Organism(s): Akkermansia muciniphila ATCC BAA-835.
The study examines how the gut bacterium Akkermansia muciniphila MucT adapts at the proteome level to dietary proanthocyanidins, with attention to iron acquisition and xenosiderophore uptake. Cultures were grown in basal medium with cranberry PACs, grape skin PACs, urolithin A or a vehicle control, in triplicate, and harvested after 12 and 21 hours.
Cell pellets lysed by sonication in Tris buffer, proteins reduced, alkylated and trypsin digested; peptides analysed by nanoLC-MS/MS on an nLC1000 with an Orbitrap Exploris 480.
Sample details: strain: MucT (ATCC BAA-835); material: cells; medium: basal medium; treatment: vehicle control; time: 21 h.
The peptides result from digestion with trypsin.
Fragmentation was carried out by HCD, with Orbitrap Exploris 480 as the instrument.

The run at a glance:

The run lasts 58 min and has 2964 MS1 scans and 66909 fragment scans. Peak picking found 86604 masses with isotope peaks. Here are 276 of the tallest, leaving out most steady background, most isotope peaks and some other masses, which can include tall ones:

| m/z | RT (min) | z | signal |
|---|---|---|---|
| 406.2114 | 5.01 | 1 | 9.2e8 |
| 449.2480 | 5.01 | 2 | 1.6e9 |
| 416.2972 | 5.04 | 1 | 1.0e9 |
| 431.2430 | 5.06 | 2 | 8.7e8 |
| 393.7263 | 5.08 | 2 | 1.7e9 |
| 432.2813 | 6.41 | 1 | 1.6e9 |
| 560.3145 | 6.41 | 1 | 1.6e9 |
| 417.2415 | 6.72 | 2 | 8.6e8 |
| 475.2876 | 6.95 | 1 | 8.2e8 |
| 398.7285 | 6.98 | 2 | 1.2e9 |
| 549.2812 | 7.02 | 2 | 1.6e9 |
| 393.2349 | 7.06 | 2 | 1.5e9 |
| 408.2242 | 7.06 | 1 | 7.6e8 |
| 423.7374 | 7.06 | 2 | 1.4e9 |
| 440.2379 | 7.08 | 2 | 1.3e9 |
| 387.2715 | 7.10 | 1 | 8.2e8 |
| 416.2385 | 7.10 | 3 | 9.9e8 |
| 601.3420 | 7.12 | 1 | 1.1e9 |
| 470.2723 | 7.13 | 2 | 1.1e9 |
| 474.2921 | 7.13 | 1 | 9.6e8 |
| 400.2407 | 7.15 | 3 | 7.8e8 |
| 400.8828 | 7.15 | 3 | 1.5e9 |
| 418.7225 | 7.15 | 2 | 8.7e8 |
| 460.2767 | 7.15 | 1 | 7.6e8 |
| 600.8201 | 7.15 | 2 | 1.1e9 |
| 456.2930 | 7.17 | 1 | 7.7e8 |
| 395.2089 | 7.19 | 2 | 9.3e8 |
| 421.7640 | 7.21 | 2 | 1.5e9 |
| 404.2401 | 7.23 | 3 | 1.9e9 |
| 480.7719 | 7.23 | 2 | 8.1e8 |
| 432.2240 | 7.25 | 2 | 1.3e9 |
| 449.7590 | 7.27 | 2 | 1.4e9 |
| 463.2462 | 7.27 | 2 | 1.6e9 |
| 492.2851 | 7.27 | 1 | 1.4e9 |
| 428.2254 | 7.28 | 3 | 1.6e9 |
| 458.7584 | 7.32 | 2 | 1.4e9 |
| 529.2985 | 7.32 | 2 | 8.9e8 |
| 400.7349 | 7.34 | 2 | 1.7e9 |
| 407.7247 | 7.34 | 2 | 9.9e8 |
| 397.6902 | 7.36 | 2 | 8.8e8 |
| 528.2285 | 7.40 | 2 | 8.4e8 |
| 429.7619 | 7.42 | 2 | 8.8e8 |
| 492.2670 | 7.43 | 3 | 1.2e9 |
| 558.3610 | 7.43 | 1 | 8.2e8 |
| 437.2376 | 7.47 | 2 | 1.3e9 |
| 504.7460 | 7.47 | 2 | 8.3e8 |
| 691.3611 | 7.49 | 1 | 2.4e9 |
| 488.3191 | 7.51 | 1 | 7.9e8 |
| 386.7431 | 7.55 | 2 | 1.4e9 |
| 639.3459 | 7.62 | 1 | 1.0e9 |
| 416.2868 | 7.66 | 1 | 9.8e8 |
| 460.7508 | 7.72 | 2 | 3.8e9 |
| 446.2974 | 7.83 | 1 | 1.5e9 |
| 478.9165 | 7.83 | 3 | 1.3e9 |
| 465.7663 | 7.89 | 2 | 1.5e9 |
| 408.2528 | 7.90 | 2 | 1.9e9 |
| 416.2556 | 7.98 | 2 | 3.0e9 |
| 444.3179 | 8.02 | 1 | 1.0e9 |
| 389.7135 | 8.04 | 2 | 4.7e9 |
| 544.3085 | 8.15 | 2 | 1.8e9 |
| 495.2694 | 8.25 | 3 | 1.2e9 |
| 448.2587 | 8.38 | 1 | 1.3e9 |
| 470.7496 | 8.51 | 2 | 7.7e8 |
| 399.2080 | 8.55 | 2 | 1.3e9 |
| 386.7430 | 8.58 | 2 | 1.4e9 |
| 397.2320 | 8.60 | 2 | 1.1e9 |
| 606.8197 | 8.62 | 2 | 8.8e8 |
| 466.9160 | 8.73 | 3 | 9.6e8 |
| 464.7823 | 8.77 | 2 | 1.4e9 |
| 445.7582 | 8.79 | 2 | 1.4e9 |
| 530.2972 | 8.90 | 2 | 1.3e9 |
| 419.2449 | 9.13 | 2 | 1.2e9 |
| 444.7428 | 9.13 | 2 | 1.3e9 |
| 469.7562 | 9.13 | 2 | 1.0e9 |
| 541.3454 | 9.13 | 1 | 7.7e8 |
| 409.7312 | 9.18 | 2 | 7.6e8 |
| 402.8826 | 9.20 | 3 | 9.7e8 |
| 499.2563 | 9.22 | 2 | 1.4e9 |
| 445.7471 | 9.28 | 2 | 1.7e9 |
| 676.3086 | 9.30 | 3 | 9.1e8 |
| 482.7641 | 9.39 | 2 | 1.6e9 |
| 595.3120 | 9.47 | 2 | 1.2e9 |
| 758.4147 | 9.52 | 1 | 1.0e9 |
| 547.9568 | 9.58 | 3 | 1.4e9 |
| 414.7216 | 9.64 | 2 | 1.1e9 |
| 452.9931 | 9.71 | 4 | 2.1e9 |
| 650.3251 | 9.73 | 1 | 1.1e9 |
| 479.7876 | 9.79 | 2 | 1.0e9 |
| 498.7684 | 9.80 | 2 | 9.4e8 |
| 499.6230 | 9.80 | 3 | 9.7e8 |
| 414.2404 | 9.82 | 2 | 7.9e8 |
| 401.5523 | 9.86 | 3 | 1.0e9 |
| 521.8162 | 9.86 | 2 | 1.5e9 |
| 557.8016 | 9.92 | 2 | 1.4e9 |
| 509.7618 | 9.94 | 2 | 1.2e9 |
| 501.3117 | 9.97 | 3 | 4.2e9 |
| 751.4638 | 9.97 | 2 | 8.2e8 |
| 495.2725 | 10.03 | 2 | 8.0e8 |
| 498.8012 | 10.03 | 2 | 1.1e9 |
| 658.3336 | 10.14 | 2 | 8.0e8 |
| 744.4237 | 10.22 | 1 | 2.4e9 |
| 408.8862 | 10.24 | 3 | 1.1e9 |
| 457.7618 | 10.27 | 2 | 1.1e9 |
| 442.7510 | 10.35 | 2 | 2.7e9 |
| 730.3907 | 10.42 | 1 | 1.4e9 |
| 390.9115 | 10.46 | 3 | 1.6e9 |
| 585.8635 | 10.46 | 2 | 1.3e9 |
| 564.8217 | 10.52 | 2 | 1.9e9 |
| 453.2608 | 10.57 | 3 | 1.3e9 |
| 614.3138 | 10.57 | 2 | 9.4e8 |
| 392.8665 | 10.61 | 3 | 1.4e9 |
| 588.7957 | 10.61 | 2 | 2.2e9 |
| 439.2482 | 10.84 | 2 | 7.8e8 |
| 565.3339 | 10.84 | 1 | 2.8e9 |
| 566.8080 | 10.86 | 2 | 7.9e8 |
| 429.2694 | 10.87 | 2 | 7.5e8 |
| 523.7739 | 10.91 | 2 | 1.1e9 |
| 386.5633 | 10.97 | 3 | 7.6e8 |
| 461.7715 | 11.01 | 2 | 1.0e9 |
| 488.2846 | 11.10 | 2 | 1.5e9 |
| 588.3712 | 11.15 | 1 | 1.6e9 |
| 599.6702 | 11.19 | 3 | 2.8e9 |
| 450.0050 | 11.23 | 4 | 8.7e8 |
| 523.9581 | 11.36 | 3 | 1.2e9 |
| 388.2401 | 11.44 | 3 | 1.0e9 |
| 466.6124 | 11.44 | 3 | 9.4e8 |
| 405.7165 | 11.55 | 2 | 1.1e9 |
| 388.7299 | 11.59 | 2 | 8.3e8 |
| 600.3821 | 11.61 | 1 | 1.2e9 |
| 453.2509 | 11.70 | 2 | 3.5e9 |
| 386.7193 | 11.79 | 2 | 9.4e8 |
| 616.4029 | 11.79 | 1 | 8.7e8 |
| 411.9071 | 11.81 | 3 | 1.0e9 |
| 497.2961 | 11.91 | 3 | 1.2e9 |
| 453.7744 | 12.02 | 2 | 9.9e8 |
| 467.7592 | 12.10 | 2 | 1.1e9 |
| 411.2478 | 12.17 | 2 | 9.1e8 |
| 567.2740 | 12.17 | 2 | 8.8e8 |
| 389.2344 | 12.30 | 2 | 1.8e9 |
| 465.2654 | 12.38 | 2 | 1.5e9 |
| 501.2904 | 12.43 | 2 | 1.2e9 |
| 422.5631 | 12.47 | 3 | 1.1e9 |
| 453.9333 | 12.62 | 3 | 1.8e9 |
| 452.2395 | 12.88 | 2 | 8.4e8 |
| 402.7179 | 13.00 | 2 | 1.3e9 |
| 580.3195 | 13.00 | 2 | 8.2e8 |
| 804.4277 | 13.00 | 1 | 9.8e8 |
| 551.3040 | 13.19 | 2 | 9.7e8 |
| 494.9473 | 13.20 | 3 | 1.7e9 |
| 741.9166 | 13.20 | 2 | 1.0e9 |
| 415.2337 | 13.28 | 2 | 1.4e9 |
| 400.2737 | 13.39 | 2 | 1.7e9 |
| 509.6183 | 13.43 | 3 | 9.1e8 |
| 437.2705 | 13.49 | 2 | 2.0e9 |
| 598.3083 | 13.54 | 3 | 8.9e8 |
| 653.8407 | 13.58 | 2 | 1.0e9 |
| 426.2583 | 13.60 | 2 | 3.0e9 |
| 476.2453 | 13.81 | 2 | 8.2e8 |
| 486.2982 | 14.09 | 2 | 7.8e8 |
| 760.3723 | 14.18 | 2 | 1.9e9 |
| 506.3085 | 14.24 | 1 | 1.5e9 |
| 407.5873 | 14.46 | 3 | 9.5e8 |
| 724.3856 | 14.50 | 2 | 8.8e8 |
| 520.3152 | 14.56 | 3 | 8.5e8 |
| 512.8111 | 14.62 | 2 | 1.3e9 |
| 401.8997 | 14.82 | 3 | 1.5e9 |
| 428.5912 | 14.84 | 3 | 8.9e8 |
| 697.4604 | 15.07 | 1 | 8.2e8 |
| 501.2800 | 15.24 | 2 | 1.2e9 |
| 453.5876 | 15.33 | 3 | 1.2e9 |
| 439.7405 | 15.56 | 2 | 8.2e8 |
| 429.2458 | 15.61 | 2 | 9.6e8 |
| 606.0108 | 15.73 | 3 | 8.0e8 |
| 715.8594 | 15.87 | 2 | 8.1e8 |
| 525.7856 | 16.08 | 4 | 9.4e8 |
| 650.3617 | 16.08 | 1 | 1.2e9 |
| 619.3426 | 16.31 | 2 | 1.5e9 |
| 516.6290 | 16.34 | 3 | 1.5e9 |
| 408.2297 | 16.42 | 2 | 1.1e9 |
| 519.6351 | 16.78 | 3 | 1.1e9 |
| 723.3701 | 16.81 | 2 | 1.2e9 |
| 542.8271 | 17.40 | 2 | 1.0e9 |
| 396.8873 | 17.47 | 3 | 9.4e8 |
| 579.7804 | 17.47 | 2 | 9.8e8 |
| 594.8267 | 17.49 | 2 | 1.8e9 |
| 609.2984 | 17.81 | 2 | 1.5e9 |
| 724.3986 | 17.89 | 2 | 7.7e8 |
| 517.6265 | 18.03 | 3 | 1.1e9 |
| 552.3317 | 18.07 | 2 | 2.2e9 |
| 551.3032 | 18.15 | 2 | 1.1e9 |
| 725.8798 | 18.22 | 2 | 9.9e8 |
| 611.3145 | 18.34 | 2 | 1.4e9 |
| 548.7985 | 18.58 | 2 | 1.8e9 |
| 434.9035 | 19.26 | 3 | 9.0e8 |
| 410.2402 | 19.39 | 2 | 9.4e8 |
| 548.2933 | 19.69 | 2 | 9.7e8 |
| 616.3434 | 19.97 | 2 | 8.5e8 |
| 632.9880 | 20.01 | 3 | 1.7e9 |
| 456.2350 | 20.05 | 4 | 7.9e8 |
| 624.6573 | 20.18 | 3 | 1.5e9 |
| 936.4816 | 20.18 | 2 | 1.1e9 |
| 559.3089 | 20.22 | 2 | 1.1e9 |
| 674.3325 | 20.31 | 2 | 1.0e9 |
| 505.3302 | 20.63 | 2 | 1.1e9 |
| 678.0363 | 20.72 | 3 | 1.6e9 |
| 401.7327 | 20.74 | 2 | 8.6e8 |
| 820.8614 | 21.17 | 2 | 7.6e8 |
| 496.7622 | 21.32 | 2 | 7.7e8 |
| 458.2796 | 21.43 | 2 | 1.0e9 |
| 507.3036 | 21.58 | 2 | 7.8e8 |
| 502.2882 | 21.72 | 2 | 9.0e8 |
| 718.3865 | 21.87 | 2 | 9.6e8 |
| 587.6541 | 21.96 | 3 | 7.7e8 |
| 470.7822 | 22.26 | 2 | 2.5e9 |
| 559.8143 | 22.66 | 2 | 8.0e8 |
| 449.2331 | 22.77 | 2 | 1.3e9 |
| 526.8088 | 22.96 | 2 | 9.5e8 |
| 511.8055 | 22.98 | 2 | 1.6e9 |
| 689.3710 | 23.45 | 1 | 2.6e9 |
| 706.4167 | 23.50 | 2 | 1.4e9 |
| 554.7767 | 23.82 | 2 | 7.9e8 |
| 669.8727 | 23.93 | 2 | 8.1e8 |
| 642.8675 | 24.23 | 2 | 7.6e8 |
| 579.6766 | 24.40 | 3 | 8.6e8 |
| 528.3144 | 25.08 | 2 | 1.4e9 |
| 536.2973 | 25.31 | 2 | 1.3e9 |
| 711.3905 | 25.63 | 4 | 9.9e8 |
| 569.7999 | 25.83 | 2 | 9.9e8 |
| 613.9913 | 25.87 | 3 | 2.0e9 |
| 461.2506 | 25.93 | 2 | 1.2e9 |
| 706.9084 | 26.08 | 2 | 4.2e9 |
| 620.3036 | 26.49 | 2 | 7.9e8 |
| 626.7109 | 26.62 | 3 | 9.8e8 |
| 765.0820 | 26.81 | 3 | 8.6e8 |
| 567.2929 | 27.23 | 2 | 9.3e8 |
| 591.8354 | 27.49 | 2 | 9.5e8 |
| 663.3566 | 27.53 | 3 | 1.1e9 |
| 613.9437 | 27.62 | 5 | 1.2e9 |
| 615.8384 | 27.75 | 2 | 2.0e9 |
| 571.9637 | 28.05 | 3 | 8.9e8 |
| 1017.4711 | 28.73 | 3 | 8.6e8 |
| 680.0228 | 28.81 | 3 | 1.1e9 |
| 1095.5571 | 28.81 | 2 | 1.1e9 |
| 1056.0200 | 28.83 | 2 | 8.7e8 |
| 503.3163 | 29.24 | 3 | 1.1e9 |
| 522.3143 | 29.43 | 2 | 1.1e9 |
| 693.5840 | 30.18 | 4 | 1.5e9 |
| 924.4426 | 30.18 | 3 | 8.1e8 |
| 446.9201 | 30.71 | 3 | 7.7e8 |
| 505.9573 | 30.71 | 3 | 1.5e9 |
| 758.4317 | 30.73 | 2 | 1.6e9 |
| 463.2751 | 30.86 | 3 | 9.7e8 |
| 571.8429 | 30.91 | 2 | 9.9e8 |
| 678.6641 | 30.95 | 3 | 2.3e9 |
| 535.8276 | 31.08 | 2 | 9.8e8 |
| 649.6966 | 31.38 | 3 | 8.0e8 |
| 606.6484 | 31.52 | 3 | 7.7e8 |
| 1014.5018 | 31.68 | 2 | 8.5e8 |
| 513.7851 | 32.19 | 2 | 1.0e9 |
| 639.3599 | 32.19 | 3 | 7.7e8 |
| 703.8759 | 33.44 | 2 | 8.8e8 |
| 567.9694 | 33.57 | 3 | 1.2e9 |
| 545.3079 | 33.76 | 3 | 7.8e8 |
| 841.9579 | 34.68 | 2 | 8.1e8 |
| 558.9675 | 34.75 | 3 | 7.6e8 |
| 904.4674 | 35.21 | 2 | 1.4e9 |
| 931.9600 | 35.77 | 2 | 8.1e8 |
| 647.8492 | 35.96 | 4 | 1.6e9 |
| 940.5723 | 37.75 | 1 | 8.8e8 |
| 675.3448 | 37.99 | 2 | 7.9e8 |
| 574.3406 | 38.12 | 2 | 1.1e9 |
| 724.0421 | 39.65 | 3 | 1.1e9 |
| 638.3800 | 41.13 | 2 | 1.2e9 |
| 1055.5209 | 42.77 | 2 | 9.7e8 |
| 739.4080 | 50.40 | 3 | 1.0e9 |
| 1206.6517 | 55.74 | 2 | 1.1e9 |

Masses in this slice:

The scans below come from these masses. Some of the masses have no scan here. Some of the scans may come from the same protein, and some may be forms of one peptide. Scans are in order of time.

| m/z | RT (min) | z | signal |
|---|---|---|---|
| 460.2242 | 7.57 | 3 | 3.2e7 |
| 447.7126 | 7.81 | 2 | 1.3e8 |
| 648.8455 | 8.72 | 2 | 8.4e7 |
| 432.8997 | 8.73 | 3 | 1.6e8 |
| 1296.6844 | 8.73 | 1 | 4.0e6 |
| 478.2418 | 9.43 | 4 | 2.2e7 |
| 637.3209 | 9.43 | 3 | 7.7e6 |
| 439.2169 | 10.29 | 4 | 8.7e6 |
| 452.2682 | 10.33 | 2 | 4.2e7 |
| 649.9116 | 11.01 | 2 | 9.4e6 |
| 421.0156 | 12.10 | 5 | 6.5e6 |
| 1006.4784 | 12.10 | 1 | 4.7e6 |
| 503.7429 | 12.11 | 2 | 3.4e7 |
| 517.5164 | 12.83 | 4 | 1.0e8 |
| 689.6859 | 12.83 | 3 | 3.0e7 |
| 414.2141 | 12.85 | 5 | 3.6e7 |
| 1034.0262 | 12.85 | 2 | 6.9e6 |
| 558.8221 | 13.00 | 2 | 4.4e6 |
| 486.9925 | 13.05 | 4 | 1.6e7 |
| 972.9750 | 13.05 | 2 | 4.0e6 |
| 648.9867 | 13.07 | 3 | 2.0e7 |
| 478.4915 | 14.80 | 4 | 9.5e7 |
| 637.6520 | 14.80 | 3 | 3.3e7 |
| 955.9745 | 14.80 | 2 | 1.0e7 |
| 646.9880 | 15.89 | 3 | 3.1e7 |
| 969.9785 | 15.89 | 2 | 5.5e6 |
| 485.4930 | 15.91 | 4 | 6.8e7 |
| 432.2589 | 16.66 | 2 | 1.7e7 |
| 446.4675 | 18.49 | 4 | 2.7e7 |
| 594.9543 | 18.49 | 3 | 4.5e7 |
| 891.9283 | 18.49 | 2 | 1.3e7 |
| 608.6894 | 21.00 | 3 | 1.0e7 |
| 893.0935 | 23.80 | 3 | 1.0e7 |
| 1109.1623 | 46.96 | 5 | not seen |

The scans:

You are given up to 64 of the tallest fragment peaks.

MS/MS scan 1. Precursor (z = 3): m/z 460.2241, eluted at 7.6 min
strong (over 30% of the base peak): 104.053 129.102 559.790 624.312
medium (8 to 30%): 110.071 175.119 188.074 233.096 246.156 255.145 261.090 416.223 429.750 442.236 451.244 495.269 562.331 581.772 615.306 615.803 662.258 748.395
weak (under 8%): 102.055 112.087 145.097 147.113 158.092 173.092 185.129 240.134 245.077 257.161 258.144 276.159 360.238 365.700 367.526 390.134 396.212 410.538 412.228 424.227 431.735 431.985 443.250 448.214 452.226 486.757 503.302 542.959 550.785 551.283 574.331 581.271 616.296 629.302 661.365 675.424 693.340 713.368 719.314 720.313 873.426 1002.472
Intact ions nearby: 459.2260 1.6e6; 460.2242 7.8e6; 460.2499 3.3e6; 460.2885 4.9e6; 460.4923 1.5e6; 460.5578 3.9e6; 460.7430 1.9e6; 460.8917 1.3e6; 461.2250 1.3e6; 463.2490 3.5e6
Interpretation: MEEMKARQEAR, 0.99
Matched peaks: imm(E) (102.055), imm(M) (104.053), imm(R-NH3) (112.087), y1-NH3 (158.092), y1 (175.119), a2 (233.096), y2 (246.156), b2 (261.090), y6(2+) (365.700), b3 (390.134), y7(2+) (429.750), y8-NH3(2+) (486.757), y8(2+) (495.269), y9-H2O(2+) (550.785), y9-NH3(2+) (551.283), y9(2+) (559.790), y10-H2O(2+) (615.306), y10-NH3(2+) (615.803), y10(2+) (624.312), y6-NH3 (713.368)

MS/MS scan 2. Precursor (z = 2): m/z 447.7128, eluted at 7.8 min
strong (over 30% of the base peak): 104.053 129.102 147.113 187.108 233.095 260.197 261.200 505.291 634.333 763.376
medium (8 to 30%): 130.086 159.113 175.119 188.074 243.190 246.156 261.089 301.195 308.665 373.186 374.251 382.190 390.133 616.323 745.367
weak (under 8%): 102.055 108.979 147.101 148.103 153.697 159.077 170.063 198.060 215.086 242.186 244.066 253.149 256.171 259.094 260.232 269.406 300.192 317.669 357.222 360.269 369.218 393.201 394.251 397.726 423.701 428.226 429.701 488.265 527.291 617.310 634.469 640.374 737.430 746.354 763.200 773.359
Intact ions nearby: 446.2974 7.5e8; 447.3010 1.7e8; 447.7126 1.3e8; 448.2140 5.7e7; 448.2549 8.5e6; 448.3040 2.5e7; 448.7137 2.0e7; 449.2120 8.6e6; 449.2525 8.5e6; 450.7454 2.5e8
Relative to scan 1, the neutral mass is about 484.24 Da lighter. The peaks in common include that scan's b2, b3, y1 and y2. Moved by the same mass, divided by the ion's charge: scan 1's y8(2+) to 253.149 (y4(2+) here), y9(2+) to 317.669 (y5(2+) here), y10(2+) to 382.190 (y6(2+) here).
Interpretation: MEEMKAR, 0.99
Matched peaks: imm(E) (102.055), imm(M) (104.053), y1 (175.119), a2 (233.095), y2 (246.156), y4(2+) (253.149), internal-EE (259.094), b2 (261.089), y5-H2O(2+) (308.665), y5(2+) (317.669), y3-NH3 (357.222), y6-H2O(2+) (373.186), y3 (374.251), y6(2+) (382.190), b3 (390.133), y4-NH3 (488.265), y4 (505.291), y5-H2O (616.323), y5-NH3 (617.310), y5 (634.333), y6-H2O (745.367), y6-NH3 (746.354), y6 (763.376)
Likely interfering peptide: TGPLVSHGK, 2+, precursor 448.25. Ions: y1 (147.113), b2 (159.077), y4 (428.226), y5 (527.291), y6 (640.374), y7 (737.430)

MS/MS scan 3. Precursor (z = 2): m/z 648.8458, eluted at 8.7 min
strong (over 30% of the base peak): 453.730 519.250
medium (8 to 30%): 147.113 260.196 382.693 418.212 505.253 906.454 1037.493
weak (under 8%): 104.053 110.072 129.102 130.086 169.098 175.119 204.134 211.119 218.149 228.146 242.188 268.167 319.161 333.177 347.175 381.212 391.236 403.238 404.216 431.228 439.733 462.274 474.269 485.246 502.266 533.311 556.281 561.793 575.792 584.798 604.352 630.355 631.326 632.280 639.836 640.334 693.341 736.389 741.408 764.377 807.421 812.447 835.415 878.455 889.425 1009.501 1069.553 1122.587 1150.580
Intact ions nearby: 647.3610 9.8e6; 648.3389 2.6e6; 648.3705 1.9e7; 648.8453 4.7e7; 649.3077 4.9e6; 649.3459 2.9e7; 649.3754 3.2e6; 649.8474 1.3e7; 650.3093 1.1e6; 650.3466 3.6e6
Interpretation: ARQEAHAAAMIK, 0.99
Matched peaks: imm(M) (104.053), imm(H) (110.072), y1-H2O (129.102), y1-NH3 (130.086), y1 (147.113), b2-NH3 (211.119), b2 (228.146), y2-H2O (242.188), y2 (260.196), b6(2+) (347.175), b7(2+) (382.693), y3 (391.236), b8(2+) (418.212), b9(2+) (453.730), y4 (462.274), b4 (485.246), b10(2+) (519.250), y5 (533.311), b5 (556.281), b11(2+) (575.792), y6 (604.352), p-H2O(2+) (639.836), p-NH3(2+) (640.334), b6 (693.341), a7 (736.389), y7 (741.408), b7 (764.377), a8 (807.421), y8 (812.447), b8 (835.415), a9 (878.455), b9-NH3 (889.425), b9 (906.454), a10 (1009.501), b10 (1037.493), y10 (1069.553), a11 (1122.587), b11 (1150.580)

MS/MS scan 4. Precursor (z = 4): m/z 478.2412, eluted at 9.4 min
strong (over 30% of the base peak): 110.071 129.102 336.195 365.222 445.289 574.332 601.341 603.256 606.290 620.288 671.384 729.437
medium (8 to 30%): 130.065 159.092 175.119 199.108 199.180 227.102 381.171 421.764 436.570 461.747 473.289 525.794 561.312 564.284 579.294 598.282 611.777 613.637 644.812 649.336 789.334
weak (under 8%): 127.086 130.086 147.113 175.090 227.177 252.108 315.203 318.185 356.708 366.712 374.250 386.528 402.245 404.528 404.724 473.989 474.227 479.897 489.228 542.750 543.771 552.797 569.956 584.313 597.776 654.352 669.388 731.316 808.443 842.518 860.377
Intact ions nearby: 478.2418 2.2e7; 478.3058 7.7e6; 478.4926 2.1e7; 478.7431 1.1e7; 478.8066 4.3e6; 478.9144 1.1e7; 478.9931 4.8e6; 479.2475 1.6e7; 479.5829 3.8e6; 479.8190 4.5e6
Interpretation: AMREDWAKNHPEAAKR, 0.99
Matched peaks: imm(H) (110.071), imm(W) (159.092), a2 (175.090), y1 (175.119), internal-PE-CO (199.108), internal-PE (227.102), internal-NH (252.108), y6(2+) (336.195), y3 (374.250), y7(2+) (404.724), y11(3+) (436.570), y4 (445.289), y8(2+) (461.747), p-NH3(4+) (473.989), b12(3+) (489.228), y9(2+) (525.794), b9-H2O(2+) (542.750), y10-NH3(2+) (552.797), y10(2+) (561.312), y14(3+) (569.956), y5 (574.332), b5 (603.256), b10-NH3(2+) (611.777), y15(3+) (613.637), b10(2+) (620.288), y11(2+) (654.352), y6 (671.384), b6 (789.334), y7 (808.443), b7 (860.377)
Likely interfering peptide: ILKQAINR, 2+, precursor 478.31. Ions: b2 (227.177), y3 (402.245), y5 (601.341), y6 (729.437), y7 (842.518)

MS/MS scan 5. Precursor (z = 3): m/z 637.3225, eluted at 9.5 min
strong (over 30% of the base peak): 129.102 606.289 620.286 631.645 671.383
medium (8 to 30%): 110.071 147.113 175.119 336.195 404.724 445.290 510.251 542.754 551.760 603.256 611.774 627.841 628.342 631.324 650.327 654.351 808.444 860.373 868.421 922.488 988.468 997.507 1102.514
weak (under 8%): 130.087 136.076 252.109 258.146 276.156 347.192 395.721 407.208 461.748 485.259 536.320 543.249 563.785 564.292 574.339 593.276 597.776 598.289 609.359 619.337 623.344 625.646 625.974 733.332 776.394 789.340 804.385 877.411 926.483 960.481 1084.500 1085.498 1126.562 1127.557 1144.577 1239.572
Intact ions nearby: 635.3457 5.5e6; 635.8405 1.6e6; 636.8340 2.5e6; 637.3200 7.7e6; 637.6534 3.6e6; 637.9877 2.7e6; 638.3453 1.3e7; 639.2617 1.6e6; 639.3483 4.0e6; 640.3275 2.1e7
The same neutral mass as scan 4, in a different charge state and at about the same time. Recurring here: that scan's y4, y5, y6, y6(2+), y7, y7(2+), y8(2+) and y11(2+).
Interpretation: AMREDWAKNHPEAAKR, 0.99
Matched peaks: imm(H) (110.071), y1 (175.119), internal-NH (252.109), y6(2+) (336.195), y7-H2O(2+) (395.721), y7(2+) (404.724), y4 (445.290), y8(2+) (461.748), b9-H2O(2+) (542.754), b9-NH3(2+) (543.249), b9(2+) (551.760), y5 (574.339), b5 (603.256), b10-NH3(2+) (611.774), b10(2+) (620.286), p-H2O(3+) (631.324), p-NH3(3+) (631.645), y11(2+) (654.351), y6 (671.383), b12(2+) (733.332), y13(2+) (776.394), b6 (789.340), b14(2+) (804.385), y7 (808.444), b7 (860.373), b15(2+) (868.421), y8 (922.488), b8 (988.468), b9-H2O (1084.500), b9-NH3 (1085.498), b9 (1102.514), b10 (1239.572)
Likely interfering peptide: RYSKDLYAEK, 2+, precursor 636.83. Ions: y1 (147.113), y2 (276.156), y3 (347.192), y5 (623.344), b5 (650.327), b8 (997.507), b9 (1126.562)

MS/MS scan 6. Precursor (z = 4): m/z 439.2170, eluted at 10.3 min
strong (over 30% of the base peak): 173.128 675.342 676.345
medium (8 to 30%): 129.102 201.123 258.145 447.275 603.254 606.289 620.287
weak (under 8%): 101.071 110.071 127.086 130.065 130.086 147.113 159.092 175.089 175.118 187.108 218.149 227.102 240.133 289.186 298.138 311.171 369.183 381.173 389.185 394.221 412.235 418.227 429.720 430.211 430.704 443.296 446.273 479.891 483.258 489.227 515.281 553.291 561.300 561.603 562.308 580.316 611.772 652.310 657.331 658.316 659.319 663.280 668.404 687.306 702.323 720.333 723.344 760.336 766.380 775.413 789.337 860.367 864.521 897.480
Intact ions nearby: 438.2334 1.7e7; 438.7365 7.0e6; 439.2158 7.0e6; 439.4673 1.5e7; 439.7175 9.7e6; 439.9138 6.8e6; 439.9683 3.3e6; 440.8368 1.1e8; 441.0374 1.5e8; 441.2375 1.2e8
Relative to scan 4, the neutral mass is about 156.10 Da lighter. Recurring here: scan 4's b5, b6, b7, b10(2+) and b12(3+). Moved by the same mass, divided by the ion's charge: scan 4's y3 to 218.149 (y2 here), y4 to 289.186 (y3 here), y5 to 418.227 (y4 here), y6 to 515.281 (y5 here), y6(2+) to 258.145 (y5(2+) here).
Interpretation: AMREDWAKNHPEAAK, 0.99
Matched peaks: imm(H) (110.071), y1-H2O (129.102), y1-NH3 (130.086), y1 (147.113), imm(W) (159.092), a2 (175.089), y2-NH3 (201.123), y2 (218.149), y5(2+) (258.145), y3 (289.186), internal-PEA (298.138), y4 (418.227), y9(2+) (483.258), b12(3+) (489.227), y5 (515.281), y14(3+) (561.603), b5 (603.254), b10-NH3(2+) (611.772), b10(2+) (620.287), b13-NH3(2+) (760.336), y7 (766.380), b6 (789.337), b7 (860.367)

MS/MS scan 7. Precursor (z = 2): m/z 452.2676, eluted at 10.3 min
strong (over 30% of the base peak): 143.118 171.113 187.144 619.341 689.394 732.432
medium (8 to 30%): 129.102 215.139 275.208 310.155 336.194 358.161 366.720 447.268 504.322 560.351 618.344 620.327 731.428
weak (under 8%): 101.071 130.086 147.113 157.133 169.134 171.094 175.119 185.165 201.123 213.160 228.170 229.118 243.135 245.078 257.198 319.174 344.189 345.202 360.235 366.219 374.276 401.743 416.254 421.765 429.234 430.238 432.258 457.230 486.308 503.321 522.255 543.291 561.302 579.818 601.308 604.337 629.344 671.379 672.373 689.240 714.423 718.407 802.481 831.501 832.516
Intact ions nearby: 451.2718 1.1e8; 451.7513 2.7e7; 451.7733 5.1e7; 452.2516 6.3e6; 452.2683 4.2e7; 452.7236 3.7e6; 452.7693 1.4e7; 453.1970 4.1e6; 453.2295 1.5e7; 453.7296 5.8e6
Interpretation: TLELSGRK, 0.99
Matched peaks: y1-H2O (129.102), y1-NH3 (130.086), y1 (147.113), a2 (187.144), b2 (215.139), y6-H2O(2+) (336.194), y6(2+) (345.202), y3 (360.235), y7(2+) (401.743), y4-NH3 (430.238), y4 (447.268), y5 (560.351), y6-H2O (671.379), y6-NH3 (672.373), y6 (689.394), y7 (802.481)
Likely interfering peptide: AVIDEVKK, 2+, precursor 451.27. Ions: b2 (171.113), y2 (275.208), y3 (374.276), y4 (503.321), y5 (618.344), y6 (731.428)

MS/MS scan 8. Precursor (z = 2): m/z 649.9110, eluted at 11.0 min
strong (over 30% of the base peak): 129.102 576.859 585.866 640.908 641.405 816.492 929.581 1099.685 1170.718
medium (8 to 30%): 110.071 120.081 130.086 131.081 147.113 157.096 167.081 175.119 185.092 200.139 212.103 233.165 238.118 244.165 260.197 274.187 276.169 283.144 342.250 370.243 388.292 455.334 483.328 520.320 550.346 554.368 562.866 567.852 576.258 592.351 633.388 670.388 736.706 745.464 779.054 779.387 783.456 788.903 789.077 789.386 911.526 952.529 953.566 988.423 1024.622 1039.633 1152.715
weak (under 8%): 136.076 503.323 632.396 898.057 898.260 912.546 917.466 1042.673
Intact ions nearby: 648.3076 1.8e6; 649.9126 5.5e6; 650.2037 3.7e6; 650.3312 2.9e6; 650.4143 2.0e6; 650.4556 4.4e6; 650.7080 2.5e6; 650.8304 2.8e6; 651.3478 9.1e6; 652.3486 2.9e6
Interpretation: KAQEAKKAAILK, 0.90
Matched peaks: y1-H2O (129.102), y1-NH3 (130.086), y1 (147.113), b2 (200.139), y2 (260.197), b10(2+) (520.320), y10(2+) (550.346), b11-H2O(2+) (567.852), b11(2+) (576.859), y11(2+) (585.866), p-H2O(2+) (640.908), p-NH3(2+) (641.405), b10 (1039.633), y10 (1099.685), b11 (1152.715), y11 (1170.718)

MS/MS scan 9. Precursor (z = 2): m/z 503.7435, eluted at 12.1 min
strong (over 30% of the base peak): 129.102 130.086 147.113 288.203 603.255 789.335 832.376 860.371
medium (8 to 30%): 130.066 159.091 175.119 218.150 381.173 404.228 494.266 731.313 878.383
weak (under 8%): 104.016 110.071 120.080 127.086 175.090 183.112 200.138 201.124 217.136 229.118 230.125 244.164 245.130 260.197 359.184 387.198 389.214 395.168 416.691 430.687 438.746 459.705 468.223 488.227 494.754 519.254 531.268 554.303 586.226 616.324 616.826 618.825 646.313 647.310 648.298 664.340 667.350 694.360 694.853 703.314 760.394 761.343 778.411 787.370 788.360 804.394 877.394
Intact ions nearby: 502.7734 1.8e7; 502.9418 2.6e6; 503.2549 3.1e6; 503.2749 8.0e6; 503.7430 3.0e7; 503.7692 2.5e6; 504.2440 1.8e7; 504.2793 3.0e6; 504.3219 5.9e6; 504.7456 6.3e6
Compared with scan 6, the neutral mass is about 747.37 Da lighter. The peaks in common include scan 6's b5, b6, b7, y1 and y2.
Interpretation: AMREDWAK, 0.99
Matched peaks: y1-H2O (129.102), y1-NH3 (130.086), y1 (147.113), imm(W) (159.091), a2 (175.090), y2-H2O (200.138), y2-NH3 (201.124), y2 (218.150), b3 (359.184), y3-NH3 (387.198), b6(2+) (395.168), y3 (404.228), b7(2+) (430.687), y7-NH3(2+) (459.705), y7(2+) (468.223), b4 (488.227), y4 (519.254), b5-NH3 (586.226), b5 (603.255), y5 (648.298), a6 (761.343), y6-NH3 (787.370), b6 (789.335), y6 (804.394), a7 (832.376), b7 (860.371)

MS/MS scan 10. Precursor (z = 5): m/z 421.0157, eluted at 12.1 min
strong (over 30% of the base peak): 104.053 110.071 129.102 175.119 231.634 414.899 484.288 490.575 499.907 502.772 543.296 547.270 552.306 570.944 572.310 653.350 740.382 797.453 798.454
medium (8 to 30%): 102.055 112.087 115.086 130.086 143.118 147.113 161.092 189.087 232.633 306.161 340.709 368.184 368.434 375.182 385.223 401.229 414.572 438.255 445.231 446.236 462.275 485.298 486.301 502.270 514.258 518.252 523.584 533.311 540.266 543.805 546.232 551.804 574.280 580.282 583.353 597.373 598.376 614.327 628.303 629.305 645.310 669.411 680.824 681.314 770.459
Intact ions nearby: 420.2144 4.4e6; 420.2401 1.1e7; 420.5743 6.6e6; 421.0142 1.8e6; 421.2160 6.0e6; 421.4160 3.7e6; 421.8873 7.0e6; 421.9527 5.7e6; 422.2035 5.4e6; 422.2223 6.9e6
Against scan 3, the neutral mass is about 804.37 Da heavier. Shared peaks include that scan's y1, y4 and y5.
Interpretation: RMEEMKARQEAHAAAMIK, 0.90
Matched peaks: imm(E) (102.055), imm(M) (104.053), imm(H) (110.071), imm(R-NH3) (112.087), y1-H2O (129.102), y1-NH3 (130.086), y1 (147.113), y4 (462.275), b12(3+) (499.907), b13(3+) (523.584), y5 (533.311), b4 (546.232), b14(3+) (547.270), b15(3+) (570.944), b10(2+) (645.310), b11(2+) (680.824)
Likely interfering peptide: VREVIAEMRR, 3+, precursor 420.24. Ions: y1 (175.119), b3 (385.223), b4 (484.288), b5 (597.373), b7 (797.453)

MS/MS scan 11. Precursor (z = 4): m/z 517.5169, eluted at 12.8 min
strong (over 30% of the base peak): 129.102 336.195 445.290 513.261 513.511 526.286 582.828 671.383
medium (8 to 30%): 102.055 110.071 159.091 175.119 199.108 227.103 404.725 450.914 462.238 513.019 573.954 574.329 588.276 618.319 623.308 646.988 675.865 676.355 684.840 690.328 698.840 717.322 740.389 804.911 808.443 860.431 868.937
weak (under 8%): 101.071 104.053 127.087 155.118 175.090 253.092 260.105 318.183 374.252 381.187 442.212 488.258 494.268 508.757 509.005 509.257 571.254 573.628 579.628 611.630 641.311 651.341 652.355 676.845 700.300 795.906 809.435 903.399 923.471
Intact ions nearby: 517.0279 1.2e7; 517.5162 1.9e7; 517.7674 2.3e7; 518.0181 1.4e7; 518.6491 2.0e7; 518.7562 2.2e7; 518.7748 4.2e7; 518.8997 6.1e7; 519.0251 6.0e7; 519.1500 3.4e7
Interpretation: KAMQEEWLKDHPEAAKR, 0.99
Matched peaks: imm(Q) (101.071), imm(E) (102.055), imm(M) (104.053), imm(H) (110.071), imm(W) (159.091), y1 (175.119), internal-PE-CO (199.108), internal-PE (227.103), internal-DH (253.092), internal-MQ (260.105), y6(2+) (336.195), y3 (374.252), internal-KDH (381.187), y7(2+) (404.725), b4-NH3 (442.212), y4 (445.290), y11(3+) (450.914), y8(2+) (462.238), p-NH3(4+) (513.261), p-NH3(4+) 13C (513.511), y9(2+) (526.286), b5-NH3 (571.254), y5 (574.329), y14(3+) (579.628), y10(2+) (582.828), b5 (588.276), y15(3+) (623.308), y16(3+) (646.988), y6 (671.383), y11(2+) (675.865), b11-NH3(2+) (690.328), b11(2+) (698.840), b6-NH3 (700.300), b6 (717.322), y12(2+) (740.389), y13-H2O(2+) (795.906), y13(2+) (804.911), y7 (808.443), y14-NH3(2+) (860.431), y14(2+) (868.937), b7 (903.399), y8 (923.471)

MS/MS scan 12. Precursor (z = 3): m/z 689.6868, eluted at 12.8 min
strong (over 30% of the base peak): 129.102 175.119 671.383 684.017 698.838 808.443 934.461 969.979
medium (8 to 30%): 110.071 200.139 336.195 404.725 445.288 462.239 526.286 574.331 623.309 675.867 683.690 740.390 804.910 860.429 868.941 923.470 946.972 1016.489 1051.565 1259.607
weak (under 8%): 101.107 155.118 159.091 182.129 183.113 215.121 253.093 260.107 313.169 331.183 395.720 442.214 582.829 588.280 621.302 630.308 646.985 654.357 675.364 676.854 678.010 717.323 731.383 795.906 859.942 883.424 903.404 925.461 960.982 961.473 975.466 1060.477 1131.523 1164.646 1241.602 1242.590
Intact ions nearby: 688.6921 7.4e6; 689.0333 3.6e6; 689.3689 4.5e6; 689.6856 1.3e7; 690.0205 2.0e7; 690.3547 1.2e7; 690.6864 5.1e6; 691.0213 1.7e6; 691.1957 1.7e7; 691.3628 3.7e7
The same neutral mass as scan 11, at another charge and at about the same time. Shared peaks include scan 11's y9(2+), y10(2+), y11(2+), y12(2+), y13(2+), y14(2+), y15(3+) and y16(3+).
Interpretation: KAMQEEWLKDHPEAAKR, 0.99
Matched peaks: a1 (101.107), imm(H) (110.071), imm(W) (159.091), y1 (175.119), b2-H2O (182.129), b2-NH3 (183.113), b2 (200.139), internal-DH (253.093), internal-MQ (260.107), b3-H2O (313.169), b3 (331.183), y6(2+) (336.195), y7-H2O(2+) (395.720), y7(2+) (404.725), b4-NH3 (442.214), y4 (445.288), y8(2+) (462.239), y9(2+) (526.286), y5 (574.331), y10(2+) (582.829), b5 (588.280), b10-H2O(2+) (621.302), y15(3+) (623.309), b10(2+) (630.308), y16(3+) (646.985), y6-NH3 (654.357), y6 (671.383), y11(2+) (675.867), p-NH3(3+) (684.017), b11(2+) (698.838), b6 (717.323), y12-H2O(2+) (731.383), y12(2+) (740.390), y13-H2O(2+) (795.906), y13(2+) (804.910), y7 (808.443), y14-H2O(2+) (859.942), y14-NH3(2+) (860.429), y14(2+) (868.941), b7 (903.404), y8 (923.470), y15-H2O(2+) (925.461), y15(2+) (934.461), b16(2+) (946.972), y16-H2O(2+) (960.982), y16-NH3(2+) (961.473), y16(2+) (969.979), b8 (1016.489), y9 (1051.565), y10 (1164.646), b10-H2O (1241.602), b10-NH3 (1242.590), b10 (1259.607)

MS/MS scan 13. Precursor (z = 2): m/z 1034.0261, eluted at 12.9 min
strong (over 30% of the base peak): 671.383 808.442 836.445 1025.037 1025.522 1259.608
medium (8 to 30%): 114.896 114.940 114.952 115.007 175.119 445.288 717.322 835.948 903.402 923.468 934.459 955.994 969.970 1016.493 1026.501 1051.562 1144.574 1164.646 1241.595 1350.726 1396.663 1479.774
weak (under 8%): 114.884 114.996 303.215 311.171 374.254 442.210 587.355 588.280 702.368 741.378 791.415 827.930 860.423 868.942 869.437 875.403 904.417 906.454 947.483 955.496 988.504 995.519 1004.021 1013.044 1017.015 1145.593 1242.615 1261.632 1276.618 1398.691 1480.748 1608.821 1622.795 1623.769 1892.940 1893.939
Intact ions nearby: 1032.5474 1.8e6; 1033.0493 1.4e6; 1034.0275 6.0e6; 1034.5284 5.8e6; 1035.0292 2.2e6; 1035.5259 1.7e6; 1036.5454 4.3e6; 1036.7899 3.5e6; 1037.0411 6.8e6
Same neutral mass as scan 11, in a different charge state and at about the same time. The peaks in common include scan 11's b7, y1, y3, y4, y6, y7, y8 and y14(2+).
Interpretation: KAMQEEWLKDHPEAAKR, 0.99
Matched peaks: y1 (175.119), y2 (303.215), y3 (374.254), b4-NH3 (442.210), y4 (445.288), b5 (588.280), y6 (671.383), b6 (717.322), y7-NH3 (791.415), y7 (808.442), y14-NH3(2+) (860.423), y14(2+) (868.942), y14(2+) 13C (869.437), a7 (875.403), b7 (903.402), y8 (923.468), y15(2+) (934.459), y16(2+) (969.970), b8 (1016.493), p-NH3(2+) (1025.522), y9 (1051.562), b9 (1144.574), y10 (1164.646), b10-H2O (1241.595), b10 (1259.608), y11 (1350.726), b11 (1396.663), y12 (1479.774), y13 (1608.821), b16 (1892.940), b16 13C (1893.939)

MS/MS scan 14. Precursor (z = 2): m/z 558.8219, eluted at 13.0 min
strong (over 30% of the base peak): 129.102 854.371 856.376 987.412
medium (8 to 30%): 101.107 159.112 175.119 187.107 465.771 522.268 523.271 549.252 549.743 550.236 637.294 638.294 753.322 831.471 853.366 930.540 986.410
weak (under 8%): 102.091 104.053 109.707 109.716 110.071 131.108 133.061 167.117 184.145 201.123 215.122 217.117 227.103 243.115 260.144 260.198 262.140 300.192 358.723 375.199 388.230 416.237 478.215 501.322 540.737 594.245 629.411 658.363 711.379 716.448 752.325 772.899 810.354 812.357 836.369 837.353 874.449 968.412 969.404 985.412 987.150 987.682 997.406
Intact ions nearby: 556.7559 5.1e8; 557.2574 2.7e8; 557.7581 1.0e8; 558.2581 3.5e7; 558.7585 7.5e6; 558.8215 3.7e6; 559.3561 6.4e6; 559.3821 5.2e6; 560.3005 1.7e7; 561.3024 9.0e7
Interpretation: SVVDSKLVNR, 0.90
Matched peaks: imm(K) (101.107), a2 (159.112), y1 (175.119), b2 (187.107), y6(2+) (358.723), y3 (388.230), y7(2+) (416.237), y8(2+) (465.771), y4 (501.322), y5 (629.411), y6 (716.448), y7 (831.471), y8 (930.540)

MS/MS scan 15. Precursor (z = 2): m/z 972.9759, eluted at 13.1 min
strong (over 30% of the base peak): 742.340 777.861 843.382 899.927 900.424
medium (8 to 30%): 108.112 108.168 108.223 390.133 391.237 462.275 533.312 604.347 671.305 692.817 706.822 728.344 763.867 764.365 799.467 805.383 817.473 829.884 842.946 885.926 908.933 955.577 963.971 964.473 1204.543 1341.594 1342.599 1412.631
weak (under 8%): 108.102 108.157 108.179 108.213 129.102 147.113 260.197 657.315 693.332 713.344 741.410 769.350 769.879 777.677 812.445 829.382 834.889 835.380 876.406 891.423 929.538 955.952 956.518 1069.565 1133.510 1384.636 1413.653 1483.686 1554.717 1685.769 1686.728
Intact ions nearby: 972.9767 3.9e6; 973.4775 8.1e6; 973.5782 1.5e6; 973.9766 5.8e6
Relative to scan 10, this peptide measures about 156.10 Da lighter. Shared peaks include that scan's y1, y4 and y5. Shifted by that mass: scan 10's b4 to 390.133 (b3 here).
Interpretation: MEEMKARQEAHAAAMIK, 0.99
Matched peaks: y1-H2O (129.102), y1 (147.113), y2 (260.197), b3 (390.133), y3 (391.237), y4 (462.275), y5 (533.312), y6 (604.347), b11(2+) (671.305), b12(2+) (706.822), y7 (741.410), b13(2+) (742.340), b14-NH3(2+) (769.350), b14(2+) (777.861), y8 (812.445), y15(2+) (842.946), b15(2+) (843.382), b7 (876.406), b16(2+) (899.927), b16(2+) 13C (900.424), p-H2O(2+) (963.971), p-NH3(2+) (964.473), b9 (1133.510), b10 (1204.543), b11 (1341.594), b11 13C (1342.599), b12 (1412.631), b13 (1483.686), b14 (1554.717), b15 (1685.769)

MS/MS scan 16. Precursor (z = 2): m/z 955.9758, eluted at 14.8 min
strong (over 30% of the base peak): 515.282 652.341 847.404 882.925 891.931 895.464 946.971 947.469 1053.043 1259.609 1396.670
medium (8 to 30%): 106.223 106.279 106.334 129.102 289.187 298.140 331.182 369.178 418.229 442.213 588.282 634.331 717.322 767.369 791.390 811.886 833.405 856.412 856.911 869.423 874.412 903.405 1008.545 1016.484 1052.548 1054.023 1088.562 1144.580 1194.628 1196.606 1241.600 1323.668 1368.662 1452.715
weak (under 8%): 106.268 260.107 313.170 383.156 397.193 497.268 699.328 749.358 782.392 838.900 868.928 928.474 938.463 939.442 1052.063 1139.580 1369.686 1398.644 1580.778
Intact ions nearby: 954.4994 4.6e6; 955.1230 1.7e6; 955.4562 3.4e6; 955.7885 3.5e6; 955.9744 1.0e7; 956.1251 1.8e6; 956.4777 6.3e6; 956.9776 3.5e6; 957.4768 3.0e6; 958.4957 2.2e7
Against scan 13, the neutral mass is about 156.10 Da lighter. Shared peaks include scan 13's b5, b6, b7, b8, b9, b10 and b11. Moved by the same mass: scan 13's y4 to 289.187 (y3 here), y6 to 515.282 (y5 here), y7 to 652.341 (y6 here), y8 to 767.369 (y7 here), y9 to 895.464 (y8 here).
Interpretation: KAMQEEWLKDHPEAAK, 0.99
Matched peaks: y1-H2O (129.102), internal-MQ (260.107), y3 (289.187), internal-PEA (298.140), b3-H2O (313.170), b3 (331.182), internal-PEAA (369.178), y4 (418.229), b4-NH3 (442.213), y5-H2O (497.268), y5 (515.282), b5 (588.282), y6-H2O (634.331), y6 (652.341), b6 (717.322), y7-H2O (749.358), y7 (767.369), b13(2+) (811.886), b14-NH3(2+) (838.900), b14(2+) (847.404), y14(2+) (856.412), y14(2+) 13C (856.911), b15-NH3(2+) (874.412), b15(2+) (882.925), y15(2+) (891.931), y8 (895.464), b7 (903.405), p-H2O(2+) (946.971), p-NH3(2+) (947.469), y9 (1008.545), b8 (1016.484), b9 (1144.580), y10 (1194.628), b10-H2O (1241.600), b10 (1259.609), y11 (1323.668), b11 (1396.670), y12 (1452.715), y13 (1580.778)

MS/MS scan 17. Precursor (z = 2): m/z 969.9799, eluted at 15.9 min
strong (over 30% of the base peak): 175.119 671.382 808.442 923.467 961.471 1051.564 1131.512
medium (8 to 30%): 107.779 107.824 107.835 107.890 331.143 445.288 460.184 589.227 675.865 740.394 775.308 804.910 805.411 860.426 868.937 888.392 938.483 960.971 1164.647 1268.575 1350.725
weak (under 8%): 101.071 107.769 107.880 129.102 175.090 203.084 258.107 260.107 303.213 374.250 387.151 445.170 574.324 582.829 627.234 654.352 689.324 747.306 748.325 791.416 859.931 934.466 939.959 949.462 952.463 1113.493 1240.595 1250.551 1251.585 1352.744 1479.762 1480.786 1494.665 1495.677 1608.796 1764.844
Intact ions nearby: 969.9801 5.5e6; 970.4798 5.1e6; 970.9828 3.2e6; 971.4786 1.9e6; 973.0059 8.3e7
Compared with scan 13, this peptide measures about 128.09 Da lighter. Recurring here: that scan's y8, y9, y10, y11, y12, y13, y14(2+) and y15(2+). Shifted by that mass: that scan's b5 to 460.184 (b4 here), b6 to 589.227 (b5 here), b7 to 775.308 (b6 here), b8 to 888.392 (b7 here), b10 to 1131.512 (b9 here).
Interpretation: AMQEEWLKDHPEAAKR, 0.99
Matched peaks: imm(Q) (101.071), a2 (175.090), y1 (175.119), b2 (203.084), internal-QE (258.107), internal-MQ (260.107), y2 (303.213), b3 (331.143), y3 (374.250), internal-QEE (387.151), internal-EEW (445.170), y4 (445.288), b4 (460.184), y5 (574.324), y10(2+) (582.829), b5 (589.227), y6-NH3 (654.352), y6 (671.382), y11(2+) (675.865), y12(2+) (740.394), b6 (775.308), y7-NH3 (791.416), y13(2+) (804.910), y13(2+) 13C (805.411), y7 (808.442), y14-H2O(2+) (859.931), y14-NH3(2+) (860.426), y14(2+) (868.937), b7 (888.392), y8 (923.467), y15(2+) (934.466), p-H2O(2+) (960.971), p-NH3(2+) (961.471), y9 (1051.564), b9-H2O (1113.493), b9 (1131.512), y10 (1164.647), b10-H2O (1250.551), b10 (1268.575), y11 (1350.725), y12 (1479.762), b12 (1494.665), b12 13C (1495.677), y13 (1608.796), b15 (1764.844)

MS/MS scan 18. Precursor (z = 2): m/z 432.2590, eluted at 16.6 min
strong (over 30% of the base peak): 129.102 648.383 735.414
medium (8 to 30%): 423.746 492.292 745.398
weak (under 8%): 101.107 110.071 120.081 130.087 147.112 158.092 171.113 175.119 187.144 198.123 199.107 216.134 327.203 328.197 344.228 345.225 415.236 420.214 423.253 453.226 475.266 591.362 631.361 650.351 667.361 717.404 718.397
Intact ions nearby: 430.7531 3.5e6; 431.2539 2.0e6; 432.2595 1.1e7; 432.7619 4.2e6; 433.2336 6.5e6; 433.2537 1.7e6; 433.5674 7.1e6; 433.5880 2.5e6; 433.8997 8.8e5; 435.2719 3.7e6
Interpretation: KSGVFGLR, 0.99
Matched peaks: a1 (101.107), imm(F) (120.081), y1-NH3 (158.092), internal-GL (171.113), y1 (175.119), b2-H2O (198.123), b2-NH3 (199.107), b2 (216.134), y3-NH3 (328.197), y3 (345.225), p-H2O(2+) (423.253), p-NH3(2+) (423.746), y4-NH3 (475.266), y4 (492.292), y5 (591.362), y6-NH3 (631.361), y6 (648.383), y7-H2O (717.404), y7 (735.414)

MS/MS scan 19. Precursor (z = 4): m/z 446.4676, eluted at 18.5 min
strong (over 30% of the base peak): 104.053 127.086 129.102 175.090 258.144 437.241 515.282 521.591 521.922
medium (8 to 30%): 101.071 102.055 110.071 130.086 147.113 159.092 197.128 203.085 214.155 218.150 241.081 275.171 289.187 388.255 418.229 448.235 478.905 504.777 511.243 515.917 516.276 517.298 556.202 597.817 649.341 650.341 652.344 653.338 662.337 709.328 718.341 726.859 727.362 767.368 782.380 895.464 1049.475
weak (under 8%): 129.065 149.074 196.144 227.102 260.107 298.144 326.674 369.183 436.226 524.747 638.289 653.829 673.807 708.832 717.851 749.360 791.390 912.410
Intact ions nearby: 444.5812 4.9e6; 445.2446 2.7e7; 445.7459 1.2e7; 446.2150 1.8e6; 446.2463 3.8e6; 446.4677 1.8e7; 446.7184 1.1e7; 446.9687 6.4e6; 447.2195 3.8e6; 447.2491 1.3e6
Compared with scan 16, the neutral mass is about 128.10 Da lighter. Shared peaks include that scan's y3, y4, y5, y6, y7 and y8. Moved by the same mass: scan 16's b3 to 203.085 (b2 here).
Interpretation: AMQEEWLKDHPEAAK, 0.99
Matched peaks: imm(Q) (101.071), imm(E) (102.055), imm(M) (104.053), imm(H) (110.071), y1-H2O (129.102), y1-NH3 (130.086), y1 (147.113), imm(W) (159.092), a2 (175.090), b2 (203.085), y2 (218.150), internal-PE (227.102), y5(2+) (258.144), internal-MQ (260.107), y3 (289.187), y6(2+) (326.674), y4 (418.229), y8(2+) (448.235), y9(2+) (504.777), y5 (515.282), y10(2+) (597.817), y6 (652.344), y11-H2O(2+) (653.338), y11-NH3(2+) (653.829), y11(2+) (662.337), y12-H2O(2+) (717.851), y12-NH3(2+) (718.341), y12(2+) (726.859), y12(2+) 13C (727.362), y7-H2O (749.360), y7 (767.368), y13-NH3(2+) (782.380), y8 (895.464)

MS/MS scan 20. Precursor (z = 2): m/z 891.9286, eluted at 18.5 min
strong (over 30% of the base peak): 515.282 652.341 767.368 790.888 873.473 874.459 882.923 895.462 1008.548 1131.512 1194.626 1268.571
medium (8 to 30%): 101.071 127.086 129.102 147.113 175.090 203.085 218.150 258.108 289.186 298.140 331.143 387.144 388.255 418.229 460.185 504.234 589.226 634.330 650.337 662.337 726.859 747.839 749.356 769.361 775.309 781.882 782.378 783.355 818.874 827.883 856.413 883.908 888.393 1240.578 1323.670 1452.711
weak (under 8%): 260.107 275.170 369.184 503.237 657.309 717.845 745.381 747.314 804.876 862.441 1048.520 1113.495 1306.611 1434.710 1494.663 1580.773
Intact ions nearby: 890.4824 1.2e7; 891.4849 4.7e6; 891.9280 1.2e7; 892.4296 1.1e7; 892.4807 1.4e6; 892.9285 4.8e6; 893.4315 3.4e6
The same neutral mass as scan 19, at another charge and at about the same time. Recurring here: that scan's y3, y4, y5, y6, y7, y8, y11(2+) and y12(2+).
Interpretation: AMQEEWLKDHPEAAK, 0.99
Matched peaks: imm(Q) (101.071), y1-H2O (129.102), y1 (147.113), a2 (175.090), b2 (203.085), y2 (218.150), internal-QE (258.108), internal-MQ (260.107), y3 (289.186), internal-PEA (298.140), b3 (331.143), y4 (418.229), b4 (460.185), y5 (515.282), b5 (589.226), y6-H2O (634.330), y6 (652.341), y11(2+) (662.337), y12(2+) (726.859), a6 (747.314), b12(2+) (747.839), y7-H2O (749.356), y7 (767.368), b6 (775.309), y13-H2O(2+) (781.882), y13-NH3(2+) (782.378), b13(2+) (783.355), y13(2+) (790.888), b14(2+) (818.874), y14(2+) (856.413), p-H2O(2+) (882.923), b7 (888.393), y8 (895.462), y9 (1008.548), b9-H2O (1113.495), b9 (1131.512), y10 (1194.626), a10 (1240.578), b10 (1268.571), y11 (1323.670), y12-H2O (1434.710), y12 (1452.711), b12 (1494.663), y13 (1580.773)

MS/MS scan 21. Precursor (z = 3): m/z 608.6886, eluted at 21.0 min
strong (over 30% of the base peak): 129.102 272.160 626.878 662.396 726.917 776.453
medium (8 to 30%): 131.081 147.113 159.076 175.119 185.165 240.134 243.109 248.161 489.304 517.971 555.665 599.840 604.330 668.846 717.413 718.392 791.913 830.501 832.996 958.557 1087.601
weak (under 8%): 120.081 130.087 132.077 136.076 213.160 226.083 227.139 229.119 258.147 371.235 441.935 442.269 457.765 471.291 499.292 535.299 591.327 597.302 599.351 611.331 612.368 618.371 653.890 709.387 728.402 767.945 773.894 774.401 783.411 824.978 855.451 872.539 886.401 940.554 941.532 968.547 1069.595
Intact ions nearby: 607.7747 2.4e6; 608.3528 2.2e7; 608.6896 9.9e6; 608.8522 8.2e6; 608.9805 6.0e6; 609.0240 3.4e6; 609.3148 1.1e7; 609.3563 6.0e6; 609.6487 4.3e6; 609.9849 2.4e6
Interpretation: SALVEAPLKGGQLVRER at M+1, 0.90
Matched peaks: a2 (131.081), b2 (159.076), y1 (175.119), internal-LV-CO (185.165), internal-LV (213.160), internal-VE (229.119), internal-GGQ (243.109), b3 (272.160), y8(2+) (457.765), y14(3+) (517.971), y15(3+) (555.665), y11-NH3(2+) (618.371), y11(2+) (626.878), y12-NH3(2+) (653.890), y12(2+) (662.396), y13(2+) (726.917), y14-NH3(2+) (767.945), y14(2+) (776.453), b16(2+) (824.978), y15(2+) (832.996)

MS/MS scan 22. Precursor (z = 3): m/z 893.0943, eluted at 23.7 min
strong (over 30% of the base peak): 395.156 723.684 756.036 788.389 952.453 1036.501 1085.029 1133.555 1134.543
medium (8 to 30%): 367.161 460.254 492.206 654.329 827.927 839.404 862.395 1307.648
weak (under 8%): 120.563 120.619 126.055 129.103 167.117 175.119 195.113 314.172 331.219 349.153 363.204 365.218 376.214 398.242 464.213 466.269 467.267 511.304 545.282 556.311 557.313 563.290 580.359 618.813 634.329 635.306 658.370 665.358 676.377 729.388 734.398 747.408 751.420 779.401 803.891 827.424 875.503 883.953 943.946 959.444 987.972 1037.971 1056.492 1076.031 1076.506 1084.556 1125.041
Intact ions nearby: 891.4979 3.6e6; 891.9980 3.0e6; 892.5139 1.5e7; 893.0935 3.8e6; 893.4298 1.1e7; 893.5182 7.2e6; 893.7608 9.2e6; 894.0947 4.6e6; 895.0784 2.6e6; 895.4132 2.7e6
Interpretation: QDAPPPPAPEAPSDAPEMQPPPERR, 0.99
Matched peaks: internal-PP-CO (167.117), y1 (175.119), internal-PP (195.113), y2 (331.219), internal-APPP (363.204), y6(2+) (376.214), b4-NH3 (395.156), y3 (460.254), b5-NH3 (492.206), y4 (557.313), y10(2+) (618.813), y11(2+) (654.329), y6-NH3 (734.398), y6 (751.420), y22(3+) (788.389), y14(2+) (803.891), y15(2+) (839.404), y17-NH3(2+) (943.946), y17(2+) (952.453), y18(2+) (987.972), y19(2+) (1036.501), y20-H2O(2+) (1076.031), y20-NH3(2+) (1076.506), y20(2+) (1085.029), y21-NH3(2+) (1125.041), y21(2+) (1133.555), y11 (1307.648)

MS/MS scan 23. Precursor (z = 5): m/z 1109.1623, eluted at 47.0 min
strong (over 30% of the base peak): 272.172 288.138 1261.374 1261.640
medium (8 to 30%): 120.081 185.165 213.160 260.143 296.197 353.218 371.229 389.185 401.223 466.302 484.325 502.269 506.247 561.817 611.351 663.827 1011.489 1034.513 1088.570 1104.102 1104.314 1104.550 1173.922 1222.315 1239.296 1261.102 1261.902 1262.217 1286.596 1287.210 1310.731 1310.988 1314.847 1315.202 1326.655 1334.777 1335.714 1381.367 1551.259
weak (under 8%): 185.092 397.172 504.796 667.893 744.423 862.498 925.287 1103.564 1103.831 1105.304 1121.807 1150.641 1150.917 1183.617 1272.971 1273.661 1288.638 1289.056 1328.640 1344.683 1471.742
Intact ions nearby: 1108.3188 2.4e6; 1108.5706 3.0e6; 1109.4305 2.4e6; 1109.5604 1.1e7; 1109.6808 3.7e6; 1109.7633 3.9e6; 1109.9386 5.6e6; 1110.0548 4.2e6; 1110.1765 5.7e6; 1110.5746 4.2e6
Interpretation: unknown

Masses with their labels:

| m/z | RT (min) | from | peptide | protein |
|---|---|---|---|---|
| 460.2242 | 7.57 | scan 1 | MEEMKARQEAR | EF-hand domain-containing protein (A0AAX0WLT7) |
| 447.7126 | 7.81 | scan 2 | MEEMKAR | EF-hand domain-containing protein (A0AAX0WLT7) |
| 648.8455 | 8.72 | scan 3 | ARQEAHAAAMIK | EF-hand domain-containing protein (A0AAX0WLT7) |
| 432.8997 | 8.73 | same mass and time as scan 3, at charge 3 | ARQEAHAAAMIK | EF-hand domain-containing protein (A0AAX0WLT7) |
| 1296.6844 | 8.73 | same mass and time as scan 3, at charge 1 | ARQEAHAAAMIK | EF-hand domain-containing protein (A0AAX0WLT7) |
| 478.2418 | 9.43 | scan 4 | AMREDWAKNHPEAAKR | EF-hand domain-containing protein (A0AAX0WLT7) |
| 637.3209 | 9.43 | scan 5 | AMREDWAKNHPEAAKR | EF-hand domain-containing protein (A0AAX0WLT7) |
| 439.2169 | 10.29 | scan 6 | AMREDWAKNHPEAAK | EF-hand domain-containing protein (A0AAX0WLT7) |
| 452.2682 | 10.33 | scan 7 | TLELSGRK | Amino-acid N-acetyltransferase (B2UPV7) |
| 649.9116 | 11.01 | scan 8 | KAQEAKKAAILK | a variant or close relative of EF-hand domain-containing protein (A0AAX0WLT7) |
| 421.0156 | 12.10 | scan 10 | RMEEMKARQEAHAAAMIK | EF-hand domain-containing protein (A0AAX0WLT7) |
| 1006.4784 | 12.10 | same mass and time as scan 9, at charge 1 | AMREDWAK | EF-hand domain-containing protein (A0AAX0WLT7) |
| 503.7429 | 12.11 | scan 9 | AMREDWAK | EF-hand domain-containing protein (A0AAX0WLT7) |
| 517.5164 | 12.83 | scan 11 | KAMQEEWLKDHPEAAKR | EF-hand domain-containing protein (A0AAX0WLT7) |
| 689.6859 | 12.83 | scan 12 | KAMQEEWLKDHPEAAKR | EF-hand domain-containing protein (A0AAX0WLT7) |
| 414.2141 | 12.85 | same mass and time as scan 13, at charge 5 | KAMQEEWLKDHPEAAKR | EF-hand domain-containing protein (A0AAX0WLT7) |
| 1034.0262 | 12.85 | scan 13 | KAMQEEWLKDHPEAAKR | EF-hand domain-containing protein (A0AAX0WLT7) |
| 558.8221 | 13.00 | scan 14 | SVVDSKLVNR | Amino-acid N-acetyltransferase (B2UPV7) |
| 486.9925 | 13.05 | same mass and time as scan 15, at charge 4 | MEEMKARQEAHAAAMIK | EF-hand domain-containing protein (A0AAX0WLT7) |
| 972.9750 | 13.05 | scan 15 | MEEMKARQEAHAAAMIK | EF-hand domain-containing protein (A0AAX0WLT7) |
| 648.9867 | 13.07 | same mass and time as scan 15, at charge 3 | MEEMKARQEAHAAAMIK | EF-hand domain-containing protein (A0AAX0WLT7) |
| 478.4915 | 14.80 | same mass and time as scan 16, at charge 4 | KAMQEEWLKDHPEAAK | EF-hand domain-containing protein (A0AAX0WLT7) |
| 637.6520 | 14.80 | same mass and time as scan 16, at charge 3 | KAMQEEWLKDHPEAAK | EF-hand domain-containing protein (A0AAX0WLT7) |
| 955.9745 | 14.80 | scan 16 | KAMQEEWLKDHPEAAK | EF-hand domain-containing protein (A0AAX0WLT7) |
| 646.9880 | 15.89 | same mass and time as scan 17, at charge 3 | AMQEEWLKDHPEAAKR | EF-hand domain-containing protein (A0AAX0WLT7) |
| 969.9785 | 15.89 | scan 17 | AMQEEWLKDHPEAAKR | EF-hand domain-containing protein (A0AAX0WLT7) |
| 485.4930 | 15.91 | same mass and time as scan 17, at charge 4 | AMQEEWLKDHPEAAKR | EF-hand domain-containing protein (A0AAX0WLT7) |
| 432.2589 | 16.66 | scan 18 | KSGVFGLR | Amino-acid N-acetyltransferase (B2UPV7) |
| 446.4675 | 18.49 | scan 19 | AMQEEWLKDHPEAAK | EF-hand domain-containing protein (A0AAX0WLT7) |
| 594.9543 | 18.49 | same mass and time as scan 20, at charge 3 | AMQEEWLKDHPEAAK | EF-hand domain-containing protein (A0AAX0WLT7) |
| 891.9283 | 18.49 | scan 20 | AMQEEWLKDHPEAAK | EF-hand domain-containing protein (A0AAX0WLT7) |
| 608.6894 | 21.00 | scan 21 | SALVEAPLKGGQLVRER at M+1 | Amino-acid N-acetyltransferase (B2UPV7) |
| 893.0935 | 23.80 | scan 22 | QDAPPPPAPEAPSDAPEMQPPPERR | a variant or close relative of EF-hand domain-containing protein (A0AAX0WLT7) |
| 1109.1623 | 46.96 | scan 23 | unknown | - |

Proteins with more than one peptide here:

- Scans 1, 2, 3, 4, 5, 6, 8, 9, 10, 11, 12, 13, 15, 16, 17, 19, 20 and 22: 14 peptides of EF-hand domain-containing protein (CXT95_04280, A0AAX0WLT7) or of its close relatives.
- Scans 7, 14, 18 and 21: 4 peptides of Amino-acid N-acetyltransferase (Amuc_2178, B2UPV7). These scans cover residues 67-83, 223-232 and 336-350 of its 352 residues.